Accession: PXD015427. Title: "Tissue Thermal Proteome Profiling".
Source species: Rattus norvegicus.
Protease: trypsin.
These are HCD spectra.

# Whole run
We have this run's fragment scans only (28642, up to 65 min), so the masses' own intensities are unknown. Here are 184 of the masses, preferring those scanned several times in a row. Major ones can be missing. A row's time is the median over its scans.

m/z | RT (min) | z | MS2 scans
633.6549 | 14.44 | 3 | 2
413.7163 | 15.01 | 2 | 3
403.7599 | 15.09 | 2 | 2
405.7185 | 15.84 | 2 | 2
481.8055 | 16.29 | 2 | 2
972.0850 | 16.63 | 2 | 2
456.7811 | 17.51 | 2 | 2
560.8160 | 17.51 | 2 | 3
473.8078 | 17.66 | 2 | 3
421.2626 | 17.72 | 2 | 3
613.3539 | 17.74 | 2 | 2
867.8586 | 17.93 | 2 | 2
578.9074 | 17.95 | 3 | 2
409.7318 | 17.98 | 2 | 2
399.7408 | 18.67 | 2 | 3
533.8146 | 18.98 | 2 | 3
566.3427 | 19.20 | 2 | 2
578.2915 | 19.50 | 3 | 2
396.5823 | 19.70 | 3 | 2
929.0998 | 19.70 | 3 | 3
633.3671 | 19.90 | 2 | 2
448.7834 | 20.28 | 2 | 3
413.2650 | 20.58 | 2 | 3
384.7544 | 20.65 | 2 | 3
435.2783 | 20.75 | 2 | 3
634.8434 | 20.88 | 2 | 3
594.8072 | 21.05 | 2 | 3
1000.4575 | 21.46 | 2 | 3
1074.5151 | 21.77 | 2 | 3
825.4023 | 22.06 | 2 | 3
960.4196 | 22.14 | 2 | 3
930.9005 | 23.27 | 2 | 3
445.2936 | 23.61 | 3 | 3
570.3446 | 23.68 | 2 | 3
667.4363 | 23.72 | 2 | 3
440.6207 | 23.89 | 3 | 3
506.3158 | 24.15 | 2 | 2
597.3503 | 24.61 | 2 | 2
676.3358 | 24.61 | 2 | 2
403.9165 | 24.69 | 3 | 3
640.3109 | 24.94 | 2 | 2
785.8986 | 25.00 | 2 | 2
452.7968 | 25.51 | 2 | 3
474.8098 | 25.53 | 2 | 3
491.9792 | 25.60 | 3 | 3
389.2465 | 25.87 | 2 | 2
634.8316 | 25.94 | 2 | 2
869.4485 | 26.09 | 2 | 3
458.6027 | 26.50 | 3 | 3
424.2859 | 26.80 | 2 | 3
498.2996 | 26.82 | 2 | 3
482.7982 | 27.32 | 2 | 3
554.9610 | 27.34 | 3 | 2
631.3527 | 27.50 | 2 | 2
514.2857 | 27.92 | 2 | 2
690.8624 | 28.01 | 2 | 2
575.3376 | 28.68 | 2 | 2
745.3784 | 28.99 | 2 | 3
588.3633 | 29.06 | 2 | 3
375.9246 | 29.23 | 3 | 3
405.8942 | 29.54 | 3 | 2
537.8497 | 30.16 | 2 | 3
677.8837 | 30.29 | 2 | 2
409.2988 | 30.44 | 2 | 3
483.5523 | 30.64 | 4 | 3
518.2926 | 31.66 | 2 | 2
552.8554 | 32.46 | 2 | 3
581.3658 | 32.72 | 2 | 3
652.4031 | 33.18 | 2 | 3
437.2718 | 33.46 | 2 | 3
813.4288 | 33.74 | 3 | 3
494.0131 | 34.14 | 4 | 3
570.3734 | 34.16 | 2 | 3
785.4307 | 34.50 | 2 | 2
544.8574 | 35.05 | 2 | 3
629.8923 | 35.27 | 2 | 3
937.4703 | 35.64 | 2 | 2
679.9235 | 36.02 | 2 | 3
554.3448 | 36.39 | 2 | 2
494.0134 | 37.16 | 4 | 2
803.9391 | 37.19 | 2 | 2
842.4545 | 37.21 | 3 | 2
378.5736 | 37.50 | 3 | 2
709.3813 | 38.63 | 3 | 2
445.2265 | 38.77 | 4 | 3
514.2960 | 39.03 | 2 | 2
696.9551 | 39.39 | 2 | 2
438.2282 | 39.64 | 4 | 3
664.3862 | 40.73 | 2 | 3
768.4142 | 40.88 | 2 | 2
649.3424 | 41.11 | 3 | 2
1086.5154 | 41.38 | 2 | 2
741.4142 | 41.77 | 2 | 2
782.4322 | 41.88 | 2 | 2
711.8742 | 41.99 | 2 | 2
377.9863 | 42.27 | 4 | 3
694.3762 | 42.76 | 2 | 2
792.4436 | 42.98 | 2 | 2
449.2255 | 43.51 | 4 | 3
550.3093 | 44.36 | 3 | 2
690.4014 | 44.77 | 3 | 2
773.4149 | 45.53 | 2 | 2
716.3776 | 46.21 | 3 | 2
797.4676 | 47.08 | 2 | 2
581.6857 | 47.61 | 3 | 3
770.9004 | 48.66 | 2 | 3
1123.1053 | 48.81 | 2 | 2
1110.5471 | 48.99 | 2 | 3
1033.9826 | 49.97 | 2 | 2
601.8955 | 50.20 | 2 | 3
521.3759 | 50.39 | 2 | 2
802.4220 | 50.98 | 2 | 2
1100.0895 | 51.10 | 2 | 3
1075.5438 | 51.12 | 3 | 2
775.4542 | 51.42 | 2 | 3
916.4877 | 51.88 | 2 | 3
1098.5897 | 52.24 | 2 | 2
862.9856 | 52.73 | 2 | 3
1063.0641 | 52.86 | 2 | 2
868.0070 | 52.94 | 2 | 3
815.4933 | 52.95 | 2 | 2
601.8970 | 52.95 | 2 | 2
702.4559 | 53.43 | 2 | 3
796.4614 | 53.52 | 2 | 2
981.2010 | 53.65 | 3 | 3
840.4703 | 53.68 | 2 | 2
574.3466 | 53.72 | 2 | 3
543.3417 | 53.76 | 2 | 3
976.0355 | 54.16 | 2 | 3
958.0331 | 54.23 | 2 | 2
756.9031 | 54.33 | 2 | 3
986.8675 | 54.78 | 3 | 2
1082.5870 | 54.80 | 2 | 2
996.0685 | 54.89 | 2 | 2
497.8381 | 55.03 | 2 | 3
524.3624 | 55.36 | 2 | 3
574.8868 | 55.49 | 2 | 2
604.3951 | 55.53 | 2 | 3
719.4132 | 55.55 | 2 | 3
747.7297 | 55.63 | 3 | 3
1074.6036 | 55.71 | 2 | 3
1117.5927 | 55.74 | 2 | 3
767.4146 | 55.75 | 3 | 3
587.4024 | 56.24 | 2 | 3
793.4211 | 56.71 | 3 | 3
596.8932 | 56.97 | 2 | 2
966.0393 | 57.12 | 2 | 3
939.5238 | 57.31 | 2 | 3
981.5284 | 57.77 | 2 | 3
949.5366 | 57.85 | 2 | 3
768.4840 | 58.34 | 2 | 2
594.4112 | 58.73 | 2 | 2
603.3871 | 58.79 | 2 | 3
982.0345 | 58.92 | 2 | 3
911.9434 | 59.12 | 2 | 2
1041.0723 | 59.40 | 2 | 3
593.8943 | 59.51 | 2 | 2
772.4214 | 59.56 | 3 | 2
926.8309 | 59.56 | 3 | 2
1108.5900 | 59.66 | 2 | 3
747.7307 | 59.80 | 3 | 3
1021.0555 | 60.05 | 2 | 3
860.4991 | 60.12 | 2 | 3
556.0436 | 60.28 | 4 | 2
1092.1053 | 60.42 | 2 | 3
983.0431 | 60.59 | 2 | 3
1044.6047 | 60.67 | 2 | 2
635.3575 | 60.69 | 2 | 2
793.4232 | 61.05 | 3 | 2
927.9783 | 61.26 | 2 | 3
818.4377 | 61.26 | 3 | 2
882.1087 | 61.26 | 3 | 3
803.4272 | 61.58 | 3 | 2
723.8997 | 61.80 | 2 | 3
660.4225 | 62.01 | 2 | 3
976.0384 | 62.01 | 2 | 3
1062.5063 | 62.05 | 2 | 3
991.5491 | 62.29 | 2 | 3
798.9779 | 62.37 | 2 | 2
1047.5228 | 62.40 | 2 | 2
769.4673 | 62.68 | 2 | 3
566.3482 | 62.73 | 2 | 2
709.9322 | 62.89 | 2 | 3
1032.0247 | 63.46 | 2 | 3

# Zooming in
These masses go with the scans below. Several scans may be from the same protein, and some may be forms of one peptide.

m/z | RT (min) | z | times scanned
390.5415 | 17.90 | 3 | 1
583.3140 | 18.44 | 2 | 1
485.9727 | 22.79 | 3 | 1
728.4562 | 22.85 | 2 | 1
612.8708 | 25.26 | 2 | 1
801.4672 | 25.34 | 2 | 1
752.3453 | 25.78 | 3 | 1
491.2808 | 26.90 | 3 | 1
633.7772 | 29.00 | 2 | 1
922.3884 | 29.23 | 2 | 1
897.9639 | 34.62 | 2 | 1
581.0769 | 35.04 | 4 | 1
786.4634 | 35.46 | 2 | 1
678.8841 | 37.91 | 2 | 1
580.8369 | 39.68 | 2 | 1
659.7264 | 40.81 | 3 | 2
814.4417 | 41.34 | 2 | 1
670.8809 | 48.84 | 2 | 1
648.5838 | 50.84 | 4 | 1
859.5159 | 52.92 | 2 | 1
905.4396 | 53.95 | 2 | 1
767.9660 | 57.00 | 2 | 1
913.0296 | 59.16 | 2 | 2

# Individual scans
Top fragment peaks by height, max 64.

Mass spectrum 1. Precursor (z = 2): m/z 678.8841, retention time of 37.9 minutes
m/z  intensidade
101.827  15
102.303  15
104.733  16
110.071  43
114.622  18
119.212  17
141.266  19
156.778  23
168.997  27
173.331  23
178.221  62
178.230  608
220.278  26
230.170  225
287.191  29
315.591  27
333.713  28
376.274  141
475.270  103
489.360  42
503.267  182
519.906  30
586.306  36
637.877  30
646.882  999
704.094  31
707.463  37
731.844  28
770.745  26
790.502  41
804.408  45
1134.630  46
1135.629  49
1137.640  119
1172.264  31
Interpretation: [TMT6plex]-GTDM[Oxidation]AFLK[TMT6plex] (prob. 0.99)
Peak labels:
mz,ion
230.17,whole tag
287.19,b1
376.27,y1
475.27,a3
489.36,y2
503.27,b3
586.31,b4-CH4SO
646.88,precursor-CH4SO++
707.46,y4
790.50,y5-CH4SO
804.41,b6-CH4SO

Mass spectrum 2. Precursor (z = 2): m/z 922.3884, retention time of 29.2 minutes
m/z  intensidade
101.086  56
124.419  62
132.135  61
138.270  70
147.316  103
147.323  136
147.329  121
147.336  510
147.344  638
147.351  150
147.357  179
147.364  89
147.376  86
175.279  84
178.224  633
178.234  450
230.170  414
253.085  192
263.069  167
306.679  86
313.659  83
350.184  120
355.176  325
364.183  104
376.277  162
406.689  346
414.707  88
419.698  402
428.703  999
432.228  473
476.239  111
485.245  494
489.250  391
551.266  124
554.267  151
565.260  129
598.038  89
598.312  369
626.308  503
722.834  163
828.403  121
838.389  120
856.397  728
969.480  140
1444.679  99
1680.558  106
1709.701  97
Interpretation: [TMT6plex]-SDGHTELC[Carbamidomethyl]SLDM[Oxidation]M[Oxidation]S (prob. 0.99)
Peak labels:
mz,ion
230.17,whole tag
253.09,y2
432.23,b2
476.24,b7-H2O++
485.25,b7++
489.25,b3
565.26,b8++
598.31,a4
626.31,b4
722.83,b11++
828.40,a6
838.39,b6-H2O
856.40,b6
969.48,b7

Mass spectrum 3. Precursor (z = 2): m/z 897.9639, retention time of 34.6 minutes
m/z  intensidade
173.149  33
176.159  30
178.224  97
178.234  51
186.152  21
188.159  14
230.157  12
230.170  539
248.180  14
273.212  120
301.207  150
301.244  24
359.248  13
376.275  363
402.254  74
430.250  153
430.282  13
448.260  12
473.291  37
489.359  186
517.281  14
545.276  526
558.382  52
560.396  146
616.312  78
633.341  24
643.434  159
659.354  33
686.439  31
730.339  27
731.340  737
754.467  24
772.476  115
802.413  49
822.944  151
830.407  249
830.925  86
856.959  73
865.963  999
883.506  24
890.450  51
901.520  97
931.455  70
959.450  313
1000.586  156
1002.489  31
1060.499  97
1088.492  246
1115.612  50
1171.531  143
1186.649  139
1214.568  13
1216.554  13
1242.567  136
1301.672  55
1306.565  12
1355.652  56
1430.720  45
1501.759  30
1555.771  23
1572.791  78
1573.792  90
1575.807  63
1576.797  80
Interpretation: [TMT6plex]-AEDADVEEM[Oxidation]ALK[TMT6plex] (prob. 0.99)
Peak labels:
mz,ion
230.17,whole tag
273.21,a1
301.21,b1
359.25,y1-NH3
376.28,y1
402.25,a2
430.25,b2
489.36,y2
517.28,a3
545.28,b3
560.40,y3
616.31,b4
643.43,y4-CH4SO
731.34,b5
772.48,y5-CH4SO
802.41,a6
830.41,b6
865.96,precursor-CH4SO++
901.52,y6-CH4SO
931.46,a7
959.45,b7
1000.59,y7-CH4SO
1060.50,a8
1088.49,b8
1115.61,y8-CH4SO
1171.53,b9-CH4SO
1186.65,y9-CH4SO
1242.57,b10-CH4SO
1301.67,y10-CH4SO
1306.57,b10
1355.65,b11-CH4SO
1430.72,y11-CH4SO

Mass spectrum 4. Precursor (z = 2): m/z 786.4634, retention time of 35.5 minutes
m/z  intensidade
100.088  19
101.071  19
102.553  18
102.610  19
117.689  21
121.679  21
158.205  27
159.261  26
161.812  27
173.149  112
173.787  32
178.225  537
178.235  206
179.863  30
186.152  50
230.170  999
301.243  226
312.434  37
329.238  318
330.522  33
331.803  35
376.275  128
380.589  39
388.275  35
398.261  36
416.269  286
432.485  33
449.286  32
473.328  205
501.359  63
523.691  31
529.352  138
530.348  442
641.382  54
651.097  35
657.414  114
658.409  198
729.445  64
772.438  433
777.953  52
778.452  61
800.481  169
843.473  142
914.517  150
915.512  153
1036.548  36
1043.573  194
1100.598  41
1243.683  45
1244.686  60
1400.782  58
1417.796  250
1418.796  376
Interpretation: [TMT6plex]-VSLQDAAQGPK[TMT6plex] (prob. 0.99)
Peak labels:
mz,ion
101.07,immonium Q
230.17,whole tag
301.24,a1
329.24,b1
376.28,y1
388.28,a2
398.26,b2-H2O
416.27,b2
473.33,y2
501.36,a3
529.35,b3
530.35,y3
641.38,y4-NH3
657.41,b4
658.41,y4
729.45,y5
772.44,b5
777.95,precursor-NH3++
778.45,precursor-NH3++ M+1
800.48,y6
843.47,b6
914.52,b7
915.51,y7
1043.57,y8
1243.68,y10
1244.69,y10 M+1

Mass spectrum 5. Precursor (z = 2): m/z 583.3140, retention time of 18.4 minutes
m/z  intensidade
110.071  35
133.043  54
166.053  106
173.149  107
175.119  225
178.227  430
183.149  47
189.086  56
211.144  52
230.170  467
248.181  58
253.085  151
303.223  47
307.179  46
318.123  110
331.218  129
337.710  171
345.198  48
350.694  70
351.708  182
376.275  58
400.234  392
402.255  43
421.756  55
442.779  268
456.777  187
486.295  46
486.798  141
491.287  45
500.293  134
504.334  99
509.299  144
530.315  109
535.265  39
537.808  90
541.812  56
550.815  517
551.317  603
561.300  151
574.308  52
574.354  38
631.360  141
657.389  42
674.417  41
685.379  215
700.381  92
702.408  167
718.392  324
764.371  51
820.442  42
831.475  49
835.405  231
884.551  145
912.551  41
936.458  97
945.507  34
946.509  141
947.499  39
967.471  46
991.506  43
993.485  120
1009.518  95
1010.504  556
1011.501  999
Interpretation: [TMT6plex]-TAQTSIC[Carbamidomethyl]R (prob. 0.99)
Peak labels:
mz,ion
133.04,immonium C(cam)
175.12,y1
230.17,whole tag
303.22,a1
318.12,y2-NH3
331.22,b1
402.26,b2
530.32,b3
535.27,y4
574.31,precursor-H2O++
631.36,b4
700.38,b5-H2O
718.39,b5
764.37,y6
831.48,b6
835.41,y7
991.51,b7

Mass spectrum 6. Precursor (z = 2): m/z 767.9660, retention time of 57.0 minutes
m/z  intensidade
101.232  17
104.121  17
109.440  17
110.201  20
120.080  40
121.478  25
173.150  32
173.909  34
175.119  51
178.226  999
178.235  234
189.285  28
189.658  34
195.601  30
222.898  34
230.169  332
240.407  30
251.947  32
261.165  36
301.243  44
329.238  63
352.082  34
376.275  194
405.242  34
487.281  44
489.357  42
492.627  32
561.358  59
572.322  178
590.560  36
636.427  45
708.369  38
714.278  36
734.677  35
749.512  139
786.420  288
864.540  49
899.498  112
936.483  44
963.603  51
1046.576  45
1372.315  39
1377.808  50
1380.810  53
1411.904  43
Interpretation: [TMT6plex]-VQDVDLFIK[TMT6plex] (prob. 0.99)
Peak labels:
mz,ion
120.08,immonium F
230.17,whole tag
301.24,a1
329.24,b1
376.28,y1
489.36,y2
572.32,b3
636.43,y3
749.51,y4
786.42,b5
864.54,y5
899.50,b6
963.60,y6
1046.58,b7

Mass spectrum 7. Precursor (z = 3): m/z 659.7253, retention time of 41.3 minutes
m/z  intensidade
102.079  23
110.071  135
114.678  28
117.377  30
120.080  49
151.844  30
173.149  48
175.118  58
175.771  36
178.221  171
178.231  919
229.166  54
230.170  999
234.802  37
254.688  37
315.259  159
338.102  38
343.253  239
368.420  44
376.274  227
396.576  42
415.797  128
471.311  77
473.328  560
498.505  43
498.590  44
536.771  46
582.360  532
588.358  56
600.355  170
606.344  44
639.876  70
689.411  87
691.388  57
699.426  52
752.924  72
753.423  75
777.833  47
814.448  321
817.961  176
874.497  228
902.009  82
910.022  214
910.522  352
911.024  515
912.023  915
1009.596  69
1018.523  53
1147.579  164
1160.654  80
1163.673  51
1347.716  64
Interpretation: [TMT6plex]-LQEVDGFEK[TMT6plex]PK[TMT6plex] (prob. 0.99)
Peak labels:
mz,ion
120.08,immonium F
230.17,whole tag
315.26,a1
343.25,b1
376.27,y1
415.80,y3++
471.31,b2
473.33,y2
582.36,y6++
600.36,b3
639.88,y7++
689.41,y8++
699.43,b4
752.92,b9++
753.42,b9++ M+1
814.45,b5
817.96,y10++
1147.58,b8

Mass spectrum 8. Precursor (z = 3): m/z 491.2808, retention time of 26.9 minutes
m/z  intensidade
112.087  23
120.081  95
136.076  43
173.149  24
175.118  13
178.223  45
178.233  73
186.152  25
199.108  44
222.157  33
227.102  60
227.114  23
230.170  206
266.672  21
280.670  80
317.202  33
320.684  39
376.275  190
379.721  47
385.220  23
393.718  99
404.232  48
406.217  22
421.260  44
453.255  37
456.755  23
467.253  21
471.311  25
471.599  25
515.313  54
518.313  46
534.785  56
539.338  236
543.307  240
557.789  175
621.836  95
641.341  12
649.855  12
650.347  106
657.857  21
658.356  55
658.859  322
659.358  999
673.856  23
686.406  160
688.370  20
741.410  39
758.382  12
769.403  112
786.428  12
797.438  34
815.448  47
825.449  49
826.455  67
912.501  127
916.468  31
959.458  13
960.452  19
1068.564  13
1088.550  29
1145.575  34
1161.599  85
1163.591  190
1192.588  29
Interpretation: [TMT6plex]-SSRPEFYK[TMT6plex] (prob. 0.99)
Peak labels:
mz,ion
112.09,immonium R-NH3
120.08,immonium F
136.08,immonium Y
230.17,whole tag
280.67,b3++
317.20,b1
320.68,b4-NH3++
376.28,y1
393.72,b5++
404.23,b2
456.76,y5++
467.25,b6++
539.34,y2
543.31,b3-NH3
686.41,y3
769.40,b5-NH3
786.43,b5
797.44,y4-H2O
815.45,y4
912.50,y5
916.47,b6-NH3

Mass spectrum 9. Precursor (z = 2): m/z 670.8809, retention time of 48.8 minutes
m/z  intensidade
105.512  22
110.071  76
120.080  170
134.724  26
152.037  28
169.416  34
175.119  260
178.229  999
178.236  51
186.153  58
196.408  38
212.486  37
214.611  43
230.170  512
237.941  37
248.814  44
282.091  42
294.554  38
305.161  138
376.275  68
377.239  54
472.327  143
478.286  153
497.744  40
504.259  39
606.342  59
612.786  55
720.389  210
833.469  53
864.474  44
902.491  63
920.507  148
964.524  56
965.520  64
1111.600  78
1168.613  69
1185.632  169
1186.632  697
Interpretation: [TMT6plex]-FTQNLSVFR (prob. 0.99)
Peak labels:
mz,ion
120.08,immonium F
175.12,y1
230.17,whole tag
305.16,y2-NH3
377.24,b1
478.29,b2
606.34,b3
720.39,b4
833.47,b5
902.49,b6-H2O
920.51,b6
964.52,y8
965.52,y8 M+1

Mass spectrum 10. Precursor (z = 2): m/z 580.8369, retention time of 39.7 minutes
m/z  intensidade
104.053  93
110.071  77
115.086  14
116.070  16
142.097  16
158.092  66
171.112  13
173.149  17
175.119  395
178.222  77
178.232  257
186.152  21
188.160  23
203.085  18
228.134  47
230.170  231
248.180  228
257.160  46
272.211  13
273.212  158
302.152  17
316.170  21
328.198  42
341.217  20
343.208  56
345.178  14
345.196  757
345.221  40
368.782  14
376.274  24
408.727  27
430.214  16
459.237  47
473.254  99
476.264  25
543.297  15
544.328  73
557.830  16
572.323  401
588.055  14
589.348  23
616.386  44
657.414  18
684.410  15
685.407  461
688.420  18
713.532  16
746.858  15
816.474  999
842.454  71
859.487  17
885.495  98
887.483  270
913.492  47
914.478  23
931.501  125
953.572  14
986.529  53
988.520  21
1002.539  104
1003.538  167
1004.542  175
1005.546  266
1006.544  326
Interpretation: [TMT6plex]-N[Deamidated]GAVIMAVR (prob. 0.99)
Peak labels:
mz,ion
104.05,immonium M
158.09,y1-NH3
171.11,internal-AV
175.12,y1
203.09,internal-MA
228.13,internal-GAV
230.17,whole tag
257.16,y2-NH3
302.15,internal-MAV
316.17,internal-IMA
328.20,y3-NH3
341.22,internal-GAVI
345.20,b1
345.22,y3
459.24,y4-NH3
473.25,b3
476.26,y4
544.33,a4
572.32,b4
589.35,y5
657.41,a5
685.41,b5
688.42,y6
816.47,y8
859.49,a7
887.48,b7

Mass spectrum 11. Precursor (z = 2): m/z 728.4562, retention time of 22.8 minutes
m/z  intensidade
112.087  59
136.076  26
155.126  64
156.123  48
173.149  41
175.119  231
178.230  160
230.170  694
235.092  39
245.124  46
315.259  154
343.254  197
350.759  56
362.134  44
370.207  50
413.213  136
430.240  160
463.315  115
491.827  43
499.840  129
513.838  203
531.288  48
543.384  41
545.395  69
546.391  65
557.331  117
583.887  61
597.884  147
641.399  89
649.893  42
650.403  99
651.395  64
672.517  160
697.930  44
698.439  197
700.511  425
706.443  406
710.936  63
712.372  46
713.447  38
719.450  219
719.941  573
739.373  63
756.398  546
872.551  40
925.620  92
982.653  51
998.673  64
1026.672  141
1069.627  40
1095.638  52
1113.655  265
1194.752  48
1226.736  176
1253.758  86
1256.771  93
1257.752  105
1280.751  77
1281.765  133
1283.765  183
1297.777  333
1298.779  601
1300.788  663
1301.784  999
Interpretation: [TMT6plex]-IK[TMT6plex]PQTPASR (prob. 0.98)
Peak labels:
mz,ion
112.09,immonium R-NH3
175.12,y1
230.17,whole tag
245.12,y2-NH3
315.26,a1
343.25,b1
413.21,y4-NH3
430.24,y4
463.32,b4++
513.84,b5++
531.29,y5
557.33,y8++
597.88,b7++
641.40,b8++
672.52,a2
700.51,b2
719.45,precursor-H2O++
719.94,precursor-NH3++
739.37,y7-NH3
756.40,y7
925.62,b4
998.67,a5
1026.67,b5
1095.64,y8-H2O
1113.66,y8
1194.75,b7

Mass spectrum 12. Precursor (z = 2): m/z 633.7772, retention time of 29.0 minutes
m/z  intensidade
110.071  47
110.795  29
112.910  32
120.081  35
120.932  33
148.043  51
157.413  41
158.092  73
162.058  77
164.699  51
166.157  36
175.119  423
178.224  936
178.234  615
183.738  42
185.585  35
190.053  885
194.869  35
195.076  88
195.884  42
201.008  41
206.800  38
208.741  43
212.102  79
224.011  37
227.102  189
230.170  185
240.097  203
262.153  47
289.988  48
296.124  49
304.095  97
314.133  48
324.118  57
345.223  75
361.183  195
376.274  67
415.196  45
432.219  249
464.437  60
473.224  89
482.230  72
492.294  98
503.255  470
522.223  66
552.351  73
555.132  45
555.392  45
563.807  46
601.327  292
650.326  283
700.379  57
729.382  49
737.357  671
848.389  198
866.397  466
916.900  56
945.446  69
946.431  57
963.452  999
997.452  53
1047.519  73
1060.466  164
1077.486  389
Interpretation: [Acetyl]-M[Oxidation]NPESFAAGER (prob. 0.99)
Peak labels:
mz,ion
120.08,immonium F
158.09,y1-NH3
162.06,a1
175.12,y1
190.05,b1
212.10,internal-NP
227.10,internal-PE
240.10,b2-CH4SO
296.12,internal-PES-H2O
304.10,b2
314.13,internal-PES
361.18,y3
415.20,y4-NH3
432.22,y4
473.22,y9-H2O++
482.23,y9++
503.26,y5
650.33,y6
737.36,y7
848.39,y8-H2O
866.40,y8
945.45,y9-H2O
946.43,y9-NH3
963.45,y9
1060.47,y10-NH3
1077.49,y10

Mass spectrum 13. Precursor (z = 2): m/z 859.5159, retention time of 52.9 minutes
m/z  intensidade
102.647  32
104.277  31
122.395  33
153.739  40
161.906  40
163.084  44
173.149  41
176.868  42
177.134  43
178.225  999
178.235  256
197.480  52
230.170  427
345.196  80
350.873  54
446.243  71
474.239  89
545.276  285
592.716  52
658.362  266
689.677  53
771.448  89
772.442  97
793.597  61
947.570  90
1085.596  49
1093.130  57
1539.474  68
Interpretation: [TMT6plex]-DEALISINSLGK[TMT6plex] (prob. 0.90)
Peak labels:
mz,ion
230.17,whole tag
345.20,b1
446.24,a2
474.24,b2
545.28,b3
658.36,b4
771.45,b5
947.57,y7
1085.60,b8

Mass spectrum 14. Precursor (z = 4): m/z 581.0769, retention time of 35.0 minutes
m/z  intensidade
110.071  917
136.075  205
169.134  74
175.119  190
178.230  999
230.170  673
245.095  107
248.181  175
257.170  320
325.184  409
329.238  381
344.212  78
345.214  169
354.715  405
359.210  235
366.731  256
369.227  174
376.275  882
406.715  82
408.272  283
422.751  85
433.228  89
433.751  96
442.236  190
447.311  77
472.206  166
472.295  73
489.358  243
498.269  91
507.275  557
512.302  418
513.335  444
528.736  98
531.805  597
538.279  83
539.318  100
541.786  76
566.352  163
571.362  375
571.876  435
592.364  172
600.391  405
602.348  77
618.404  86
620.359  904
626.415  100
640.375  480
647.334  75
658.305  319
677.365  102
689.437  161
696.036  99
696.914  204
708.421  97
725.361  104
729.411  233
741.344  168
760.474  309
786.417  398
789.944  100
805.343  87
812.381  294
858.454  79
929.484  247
Interpretation: [TMT6plex]-VTLGHEESQTSSPLLHK[TMT6plex] (prob. 0.99)
Peak labels:
mz,ion
110.07,immonium H
230.17,whole tag
257.17,y2++
329.24,b1
369.23,b5++
376.28,y1
433.75,b6++
498.27,b7++
513.34,y2
541.79,b8++
600.39,b4
620.36,y9++
626.42,y3
647.33,b10-H2O++

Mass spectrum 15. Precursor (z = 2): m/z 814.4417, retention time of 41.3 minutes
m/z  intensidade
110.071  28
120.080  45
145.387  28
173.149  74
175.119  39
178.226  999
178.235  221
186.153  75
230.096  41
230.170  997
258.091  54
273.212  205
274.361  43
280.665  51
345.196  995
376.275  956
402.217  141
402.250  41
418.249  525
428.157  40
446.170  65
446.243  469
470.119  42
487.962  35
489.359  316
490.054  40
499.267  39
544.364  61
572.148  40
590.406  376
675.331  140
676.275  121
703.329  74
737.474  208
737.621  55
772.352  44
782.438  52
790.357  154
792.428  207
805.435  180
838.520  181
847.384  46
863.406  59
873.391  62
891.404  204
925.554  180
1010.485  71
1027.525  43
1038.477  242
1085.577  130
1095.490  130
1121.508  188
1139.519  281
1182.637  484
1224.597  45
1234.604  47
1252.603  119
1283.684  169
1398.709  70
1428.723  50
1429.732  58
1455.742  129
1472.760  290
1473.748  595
Interpretation: [TMT6plex]-DTPC[Carbamidomethyl]STFTIK[TMT6plex] (prob. 0.99)
Peak labels:
mz,ion
120.08,immonium F
230.10,internal-PC[Carbamidomethyl]-CO
230.17,whole tag
258.09,internal-PC[Carbamidomethyl]
345.20,b1
376.28,y1
418.25,a2
446.17,internal-TPC[Carbamidomethyl]S
446.24,b2
489.36,y2
590.41,y3
675.33,a4
703.33,b4
737.47,y4
772.35,b5-H2O
790.36,b5
805.44,precursor-H2O++
838.52,y5
863.41,a6
873.39,b6-H2O
891.40,b6
925.55,y6
1038.48,b7
1085.58,y7
1121.51,b8-H2O
1139.52,b8
1182.64,y8
1234.60,b9-H2O
1252.60,b9
1283.68,y9

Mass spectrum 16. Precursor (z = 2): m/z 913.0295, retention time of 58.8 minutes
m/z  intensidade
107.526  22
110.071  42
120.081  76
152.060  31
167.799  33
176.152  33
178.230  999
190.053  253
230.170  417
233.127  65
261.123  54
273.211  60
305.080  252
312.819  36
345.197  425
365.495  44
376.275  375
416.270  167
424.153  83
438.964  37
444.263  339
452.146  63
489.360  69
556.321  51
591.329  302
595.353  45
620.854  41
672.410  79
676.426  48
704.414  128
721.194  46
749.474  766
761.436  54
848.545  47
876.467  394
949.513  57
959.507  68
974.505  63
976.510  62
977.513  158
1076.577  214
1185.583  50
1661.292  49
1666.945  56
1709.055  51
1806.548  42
Interpretation: [TMT6plex]-DVFLGDTVPYIK[TMT6plex] (prob. 0.99)
Peak labels:
mz,ion
120.08,immonium F
230.17,whole tag
233.13,internal-PY-CO
261.12,internal-PY
345.20,b1
376.28,y1
416.27,a2
444.26,b2
489.36,y2
591.33,b3
676.43,a4
704.41,b4
749.47,y4
761.44,b5
848.55,y5
876.47,b6
949.51,a7
959.51,b7-H2O
977.51,b7
1076.58,b8

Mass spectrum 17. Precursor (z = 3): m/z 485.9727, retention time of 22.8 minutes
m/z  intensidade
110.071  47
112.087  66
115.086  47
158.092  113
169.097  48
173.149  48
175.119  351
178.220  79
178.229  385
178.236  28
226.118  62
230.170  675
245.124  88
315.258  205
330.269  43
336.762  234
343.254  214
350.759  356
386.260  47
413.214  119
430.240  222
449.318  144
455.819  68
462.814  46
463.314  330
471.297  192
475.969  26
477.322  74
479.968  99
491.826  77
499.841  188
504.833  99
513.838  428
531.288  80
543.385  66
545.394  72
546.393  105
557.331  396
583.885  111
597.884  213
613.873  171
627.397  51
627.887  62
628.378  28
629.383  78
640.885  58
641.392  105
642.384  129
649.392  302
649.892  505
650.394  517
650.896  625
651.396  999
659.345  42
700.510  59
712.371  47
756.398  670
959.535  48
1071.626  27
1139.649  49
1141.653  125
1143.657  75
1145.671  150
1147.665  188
Same neutral mass as scan 11, at another charge and at about the same time. The peaks in common include scan 11's b5++, b7++, b8++, y1, y4, y5, y7 and y8++.
Interpretation: [TMT6plex]-IK[TMT6plex]PQTPASR (prob. 0.99)
Peak labels:
mz,ion
112.09,immonium R-NH3
158.09,y1-NH3
175.12,y1
230.17,whole tag
245.12,y2-NH3
315.26,a1
343.25,b1
350.76,b2++
413.21,y4-NH3
430.24,y4
463.31,b4++
479.97,precursor-H2O+++
504.83,b5-H2O++
513.84,b5++
531.29,y5
557.33,y8++
597.88,b7++
641.39,b8++
659.35,y6
700.51,b2
756.40,y7

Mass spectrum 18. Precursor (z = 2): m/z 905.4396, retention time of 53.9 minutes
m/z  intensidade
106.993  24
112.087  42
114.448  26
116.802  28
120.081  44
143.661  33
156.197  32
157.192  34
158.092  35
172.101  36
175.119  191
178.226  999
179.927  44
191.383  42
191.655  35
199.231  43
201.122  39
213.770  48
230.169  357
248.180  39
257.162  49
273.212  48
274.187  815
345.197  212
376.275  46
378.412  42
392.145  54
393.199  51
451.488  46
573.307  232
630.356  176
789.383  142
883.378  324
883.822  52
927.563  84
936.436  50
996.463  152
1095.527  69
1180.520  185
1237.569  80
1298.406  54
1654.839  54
Interpretation: [TMT6plex]-DLDSEFEDLAGDVR (prob. 0.99)
Peak labels:
mz,ion
112.09,immonium R-NH3
120.08,immonium F
158.09,y1-NH3
175.12,y1
230.17,whole tag
257.16,y2-NH3
274.19,y2
345.20,b1
392.15,internal-FED
573.31,b3
630.36,y6
789.38,b5
1180.52,b8
1237.57,y11

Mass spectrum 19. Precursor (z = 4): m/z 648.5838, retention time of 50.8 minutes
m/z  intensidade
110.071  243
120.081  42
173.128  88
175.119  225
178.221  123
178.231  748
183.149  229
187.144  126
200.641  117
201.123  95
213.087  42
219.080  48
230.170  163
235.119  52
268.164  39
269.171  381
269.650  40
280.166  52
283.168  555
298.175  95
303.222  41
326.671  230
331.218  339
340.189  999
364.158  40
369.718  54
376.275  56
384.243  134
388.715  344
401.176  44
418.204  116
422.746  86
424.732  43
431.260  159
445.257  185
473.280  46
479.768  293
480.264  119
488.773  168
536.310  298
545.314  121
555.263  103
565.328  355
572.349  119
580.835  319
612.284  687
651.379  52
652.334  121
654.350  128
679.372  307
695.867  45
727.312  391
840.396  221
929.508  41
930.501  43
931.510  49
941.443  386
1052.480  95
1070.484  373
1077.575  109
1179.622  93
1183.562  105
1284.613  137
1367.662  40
Interpretation: [TMT6plex]-TPHNPISLAM[Oxidation]TLETLDGHQDR (prob. 0.99)
Peak labels:
mz,ion
110.07,immonium H
173.13,internal-IS-CO
175.12,y1
201.12,internal-IS
219.08,internal-AM[Oxidation]
230.17,whole tag
235.12,internal-PH
280.17,internal-PIS-H2O
283.17,b3++
298.18,internal-PIS
303.22,a1
331.22,b1
340.19,b4++
364.16,y6++
388.72,b5++
401.18,y3-NH3
418.20,y3
445.26,b6++
479.77,b7-H2O++
480.26,b7-NH3++
488.77,b7++
536.31,b8-H2O++
545.31,b8++
555.26,y4
565.33,b3
580.84,b9++
612.28,y5
651.38,a4
654.35,b10++
679.37,b4
695.87,b11-H2O++
727.31,y6
840.40,y7
941.44,y8
1052.48,y9-H2O
1070.48,y9
1183.56,y10
1284.61,y11
1367.66,y12-CH4SO
Likely interfering peptide: [TMT6plex]-HNGNITFDEIVNIAR/3 at m/z 648.02, with y4 473.28, y5 572.35, b4 652.33, y8 929.51

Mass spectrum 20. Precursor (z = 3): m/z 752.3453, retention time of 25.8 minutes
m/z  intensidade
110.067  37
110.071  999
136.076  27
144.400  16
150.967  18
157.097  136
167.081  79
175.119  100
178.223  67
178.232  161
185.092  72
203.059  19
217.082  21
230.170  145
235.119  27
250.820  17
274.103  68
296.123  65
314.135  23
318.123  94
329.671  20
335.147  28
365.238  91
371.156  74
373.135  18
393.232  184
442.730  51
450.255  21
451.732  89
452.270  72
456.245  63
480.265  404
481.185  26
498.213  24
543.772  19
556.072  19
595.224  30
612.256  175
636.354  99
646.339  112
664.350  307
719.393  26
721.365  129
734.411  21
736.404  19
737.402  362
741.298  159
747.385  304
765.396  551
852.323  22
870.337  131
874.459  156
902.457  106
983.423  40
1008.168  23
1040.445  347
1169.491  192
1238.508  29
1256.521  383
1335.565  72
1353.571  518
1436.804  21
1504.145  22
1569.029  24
Interpretation: [TMT6plex]-YSPSTHPSEGLEENYC[Carbamidomethyl]R (prob. 0.99)
Peak labels:
mz,ion
110.07,immonium H
136.08,immonium Y
157.10,internal-SP-CO
167.08,internal-SP-H2O
175.12,y1
185.09,internal-SP
217.08,internal-SE
230.17,whole tag
235.12,internal-HP
274.10,internal-SEG
296.12,internal-PSE-H2O
314.14,internal-PSE
318.12,y2-NH3
335.15,y2
365.24,a1
371.16,y5++
373.14,internal-EEN
393.23,b1
442.73,b6-H2O++
451.73,b6++
452.27,a2
480.27,b2
481.19,y3-NH3
498.21,y3
543.77,b8++
595.22,y4-NH3
612.26,y4
636.35,a4
646.34,b4-H2O
664.35,b4
737.40,a5
741.30,y5
747.39,b5-H2O
765.40,b5
852.32,y6-H2O
870.34,y6
874.46,a6
902.46,b6
983.42,y7
1040.45,y8
1169.49,y9
1238.51,y10-H2O
1256.52,y10
1335.57,y11-H2O
1353.57,y11

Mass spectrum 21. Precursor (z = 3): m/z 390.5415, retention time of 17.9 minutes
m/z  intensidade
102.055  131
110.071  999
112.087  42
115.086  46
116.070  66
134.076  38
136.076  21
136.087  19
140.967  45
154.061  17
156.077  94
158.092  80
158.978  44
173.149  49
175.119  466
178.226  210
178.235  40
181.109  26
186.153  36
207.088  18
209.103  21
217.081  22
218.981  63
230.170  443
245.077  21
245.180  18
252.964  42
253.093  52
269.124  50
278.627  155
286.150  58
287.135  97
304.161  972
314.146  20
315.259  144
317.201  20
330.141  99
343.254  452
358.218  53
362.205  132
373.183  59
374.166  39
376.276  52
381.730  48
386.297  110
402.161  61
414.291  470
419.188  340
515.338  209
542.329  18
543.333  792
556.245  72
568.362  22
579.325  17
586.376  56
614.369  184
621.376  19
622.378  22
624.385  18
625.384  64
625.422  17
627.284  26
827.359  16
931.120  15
Interpretation: [TMT6plex]-LAEAHN[Deamidated]ER (prob. 0.99)
Peak labels:
mz,ion
102.06,immonium E
110.07,immonium H
112.09,immonium R-NH3
158.09,y1-NH3
175.12,y1
181.11,internal-AH-CO
209.10,internal-AH
217.08,internal-N[Deamidated]E-CO
230.17,whole tag
245.08,internal-N[Deamidated]E
253.09,internal-HN[Deamidated]
278.63,y4++
286.15,y2-H2O
287.14,y2-NH3
304.16,y2
314.15,y5++
315.26,a1
343.25,b1
386.30,a2
402.16,y3-NH3
414.29,b2
419.19,y3
515.34,a3
543.33,b3
556.25,y4
586.38,a4
614.37,b4
627.28,y5
827.36,y7

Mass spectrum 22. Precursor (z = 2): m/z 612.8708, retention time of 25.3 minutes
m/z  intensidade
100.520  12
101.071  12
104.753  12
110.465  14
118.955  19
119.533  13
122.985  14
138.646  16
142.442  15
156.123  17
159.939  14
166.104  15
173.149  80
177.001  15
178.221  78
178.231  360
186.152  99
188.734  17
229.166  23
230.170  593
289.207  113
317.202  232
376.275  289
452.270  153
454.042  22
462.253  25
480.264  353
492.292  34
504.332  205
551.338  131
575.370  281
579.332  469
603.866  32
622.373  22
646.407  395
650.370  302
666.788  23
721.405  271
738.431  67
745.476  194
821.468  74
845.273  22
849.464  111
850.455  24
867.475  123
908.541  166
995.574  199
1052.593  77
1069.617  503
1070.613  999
Interpretation: [TMT6plex]-SYVAAQK[TMT6plex] (prob. 0.99)
Peak labels:
mz,ion
101.07,immonium Q
230.17,whole tag
289.21,a1
317.20,b1
376.28,y1
452.27,a2
462.25,b2-H2O
480.26,b2
504.33,y2
551.34,a3
575.37,y3
579.33,b3
603.87,precursor-H2O++
622.37,a4
646.41,y4
650.37,b4
721.41,b5
745.48,y5
821.47,a6
849.46,b6
908.54,y6

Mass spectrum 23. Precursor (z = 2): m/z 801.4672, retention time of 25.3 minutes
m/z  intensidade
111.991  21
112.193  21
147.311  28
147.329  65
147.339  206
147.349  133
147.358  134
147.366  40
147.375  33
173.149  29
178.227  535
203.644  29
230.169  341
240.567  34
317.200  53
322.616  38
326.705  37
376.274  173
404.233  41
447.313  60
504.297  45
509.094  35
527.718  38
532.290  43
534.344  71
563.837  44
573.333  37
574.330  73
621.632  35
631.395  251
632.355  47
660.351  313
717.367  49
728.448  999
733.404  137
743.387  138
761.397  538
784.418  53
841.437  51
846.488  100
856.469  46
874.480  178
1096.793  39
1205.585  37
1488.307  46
Interpretation: [TMT6plex]-SSQQTIPPSAK[TMT6plex] (prob. 0.99)
Peak labels:
mz,ion
230.17,whole tag
317.20,b1
376.27,y1
404.23,b2
447.31,y2
504.30,a3
532.29,b3
534.34,y3
631.40,y4
632.36,a4
660.35,b4
728.45,y5
733.40,a5
743.39,b5-H2O
761.40,b5
846.49,a6
856.47,b6-H2O
874.48,b6

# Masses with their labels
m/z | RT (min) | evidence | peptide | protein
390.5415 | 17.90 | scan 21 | [TMT6plex]-LAEAHN[Deamidated]ER | Sepsecs
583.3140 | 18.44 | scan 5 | [TMT6plex]-TAQTSIC[Carbamidomethyl]R | Hectd4
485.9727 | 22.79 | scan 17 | [TMT6plex]-IK[TMT6plex]PQTPASR | Prxl2a
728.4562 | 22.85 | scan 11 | [TMT6plex]-IK[TMT6plex]PQTPASR | Prxl2a
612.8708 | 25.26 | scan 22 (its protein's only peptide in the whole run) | [TMT6plex]-SYVAAQK[TMT6plex] | Ttc8 (rests on one peptide)
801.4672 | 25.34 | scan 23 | [TMT6plex]-SSQQTIPPSAK[TMT6plex] | Idh3g
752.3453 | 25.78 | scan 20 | [TMT6plex]-YSPSTHPSEGLEENYC[Carbamidomethyl]R | Plg
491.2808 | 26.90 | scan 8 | [TMT6plex]-SSRPEFYK[TMT6plex] | Plg
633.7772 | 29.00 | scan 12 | [Acetyl]-M[Oxidation]NPESFAAGER | Sepsecs
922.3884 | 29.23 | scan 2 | [TMT6plex]-SDGHTELC[Carbamidomethyl]SLDM[Oxidation]M[Oxidation]S | Ranbp17
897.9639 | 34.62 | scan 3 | [TMT6plex]-AEDADVEEM[Oxidation]ALK[TMT6plex] | Sepsecs
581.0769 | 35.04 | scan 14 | [TMT6plex]-VTLGHEESQTSSPLLHK[TMT6plex] | Cby2
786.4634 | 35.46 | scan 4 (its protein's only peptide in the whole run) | [TMT6plex]-VSLQDAAQGPK[TMT6plex] | Mical2 (rests on one peptide)
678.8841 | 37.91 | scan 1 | [TMT6plex]-GTDM[Oxidation]AFLK[TMT6plex] | Mettl5
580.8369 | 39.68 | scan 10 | [TMT6plex]-N[Deamidated]GAVIMAVR | Prxl2a
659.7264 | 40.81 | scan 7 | [TMT6plex]-LQEVDGFEK[TMT6plex]PK[TMT6plex] | Mettl5
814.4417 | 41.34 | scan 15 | [TMT6plex]-DTPC[Carbamidomethyl]STFTIK[TMT6plex] | Adgb
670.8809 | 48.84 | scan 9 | [TMT6plex]-FTQNLSVFR | Ranbp17
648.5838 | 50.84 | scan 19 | [TMT6plex]-TPHNPISLAM[Oxidation]TLETLDGHQDR | Sepsecs
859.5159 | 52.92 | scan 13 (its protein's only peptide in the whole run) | [TMT6plex]-DEALISINSLGK[TMT6plex] | Ganc (rests on one peptide)
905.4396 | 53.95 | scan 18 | [TMT6plex]-DLDSEFEDLAGDVR | Pdzd8
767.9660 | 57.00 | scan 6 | [TMT6plex]-VQDVDLFIK[TMT6plex] | Sepsecs
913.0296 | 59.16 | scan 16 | [TMT6plex]-DVFLGDTVPYIK[TMT6plex] | Pdzd8

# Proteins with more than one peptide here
- Scans 1 and 7: 2 peptides of Methyltransferase-like protein 5 (Mettl5, A0A8I6AKX6). These scans cover residues 13-23 and 136-143 of its 263 residues.
- Scans 2 and 9: 2 peptides of RAN binding protein 17 (Ranbp17, A0ABK0L397). These scans cover residues 1134-1142 and 1151-1164 of its 1164 residues.
- Scans 3, 6, 12, 19 and 21: 5 peptides of O-phosphoseryl-tRNA(Sec) selenium transferase (Sepsecs, A6IJH3). These scans cover residues 1-11, 355-362, 366-386, 444-452 and 479-490 of its 504 residues.
- Scans 8 and 20: 2 peptides of Plasminogen (Plg, Q01177). These scans cover residues 137-153 and 629-636 of its 812 residues.
- Scans 10, 11 and 17: 2 peptides of Peroxiredoxin-like 2A (Prxl2a, Q6AXX6). These scans cover residues 73-81 and 219-227 of its 229 residues.
- Scans 16 and 18: 2 peptides of PDZ domain-containing protein 8 (Pdzd8, D3ZXY2). These scans cover residues 146-157 and 492-505 of its 1152 residues.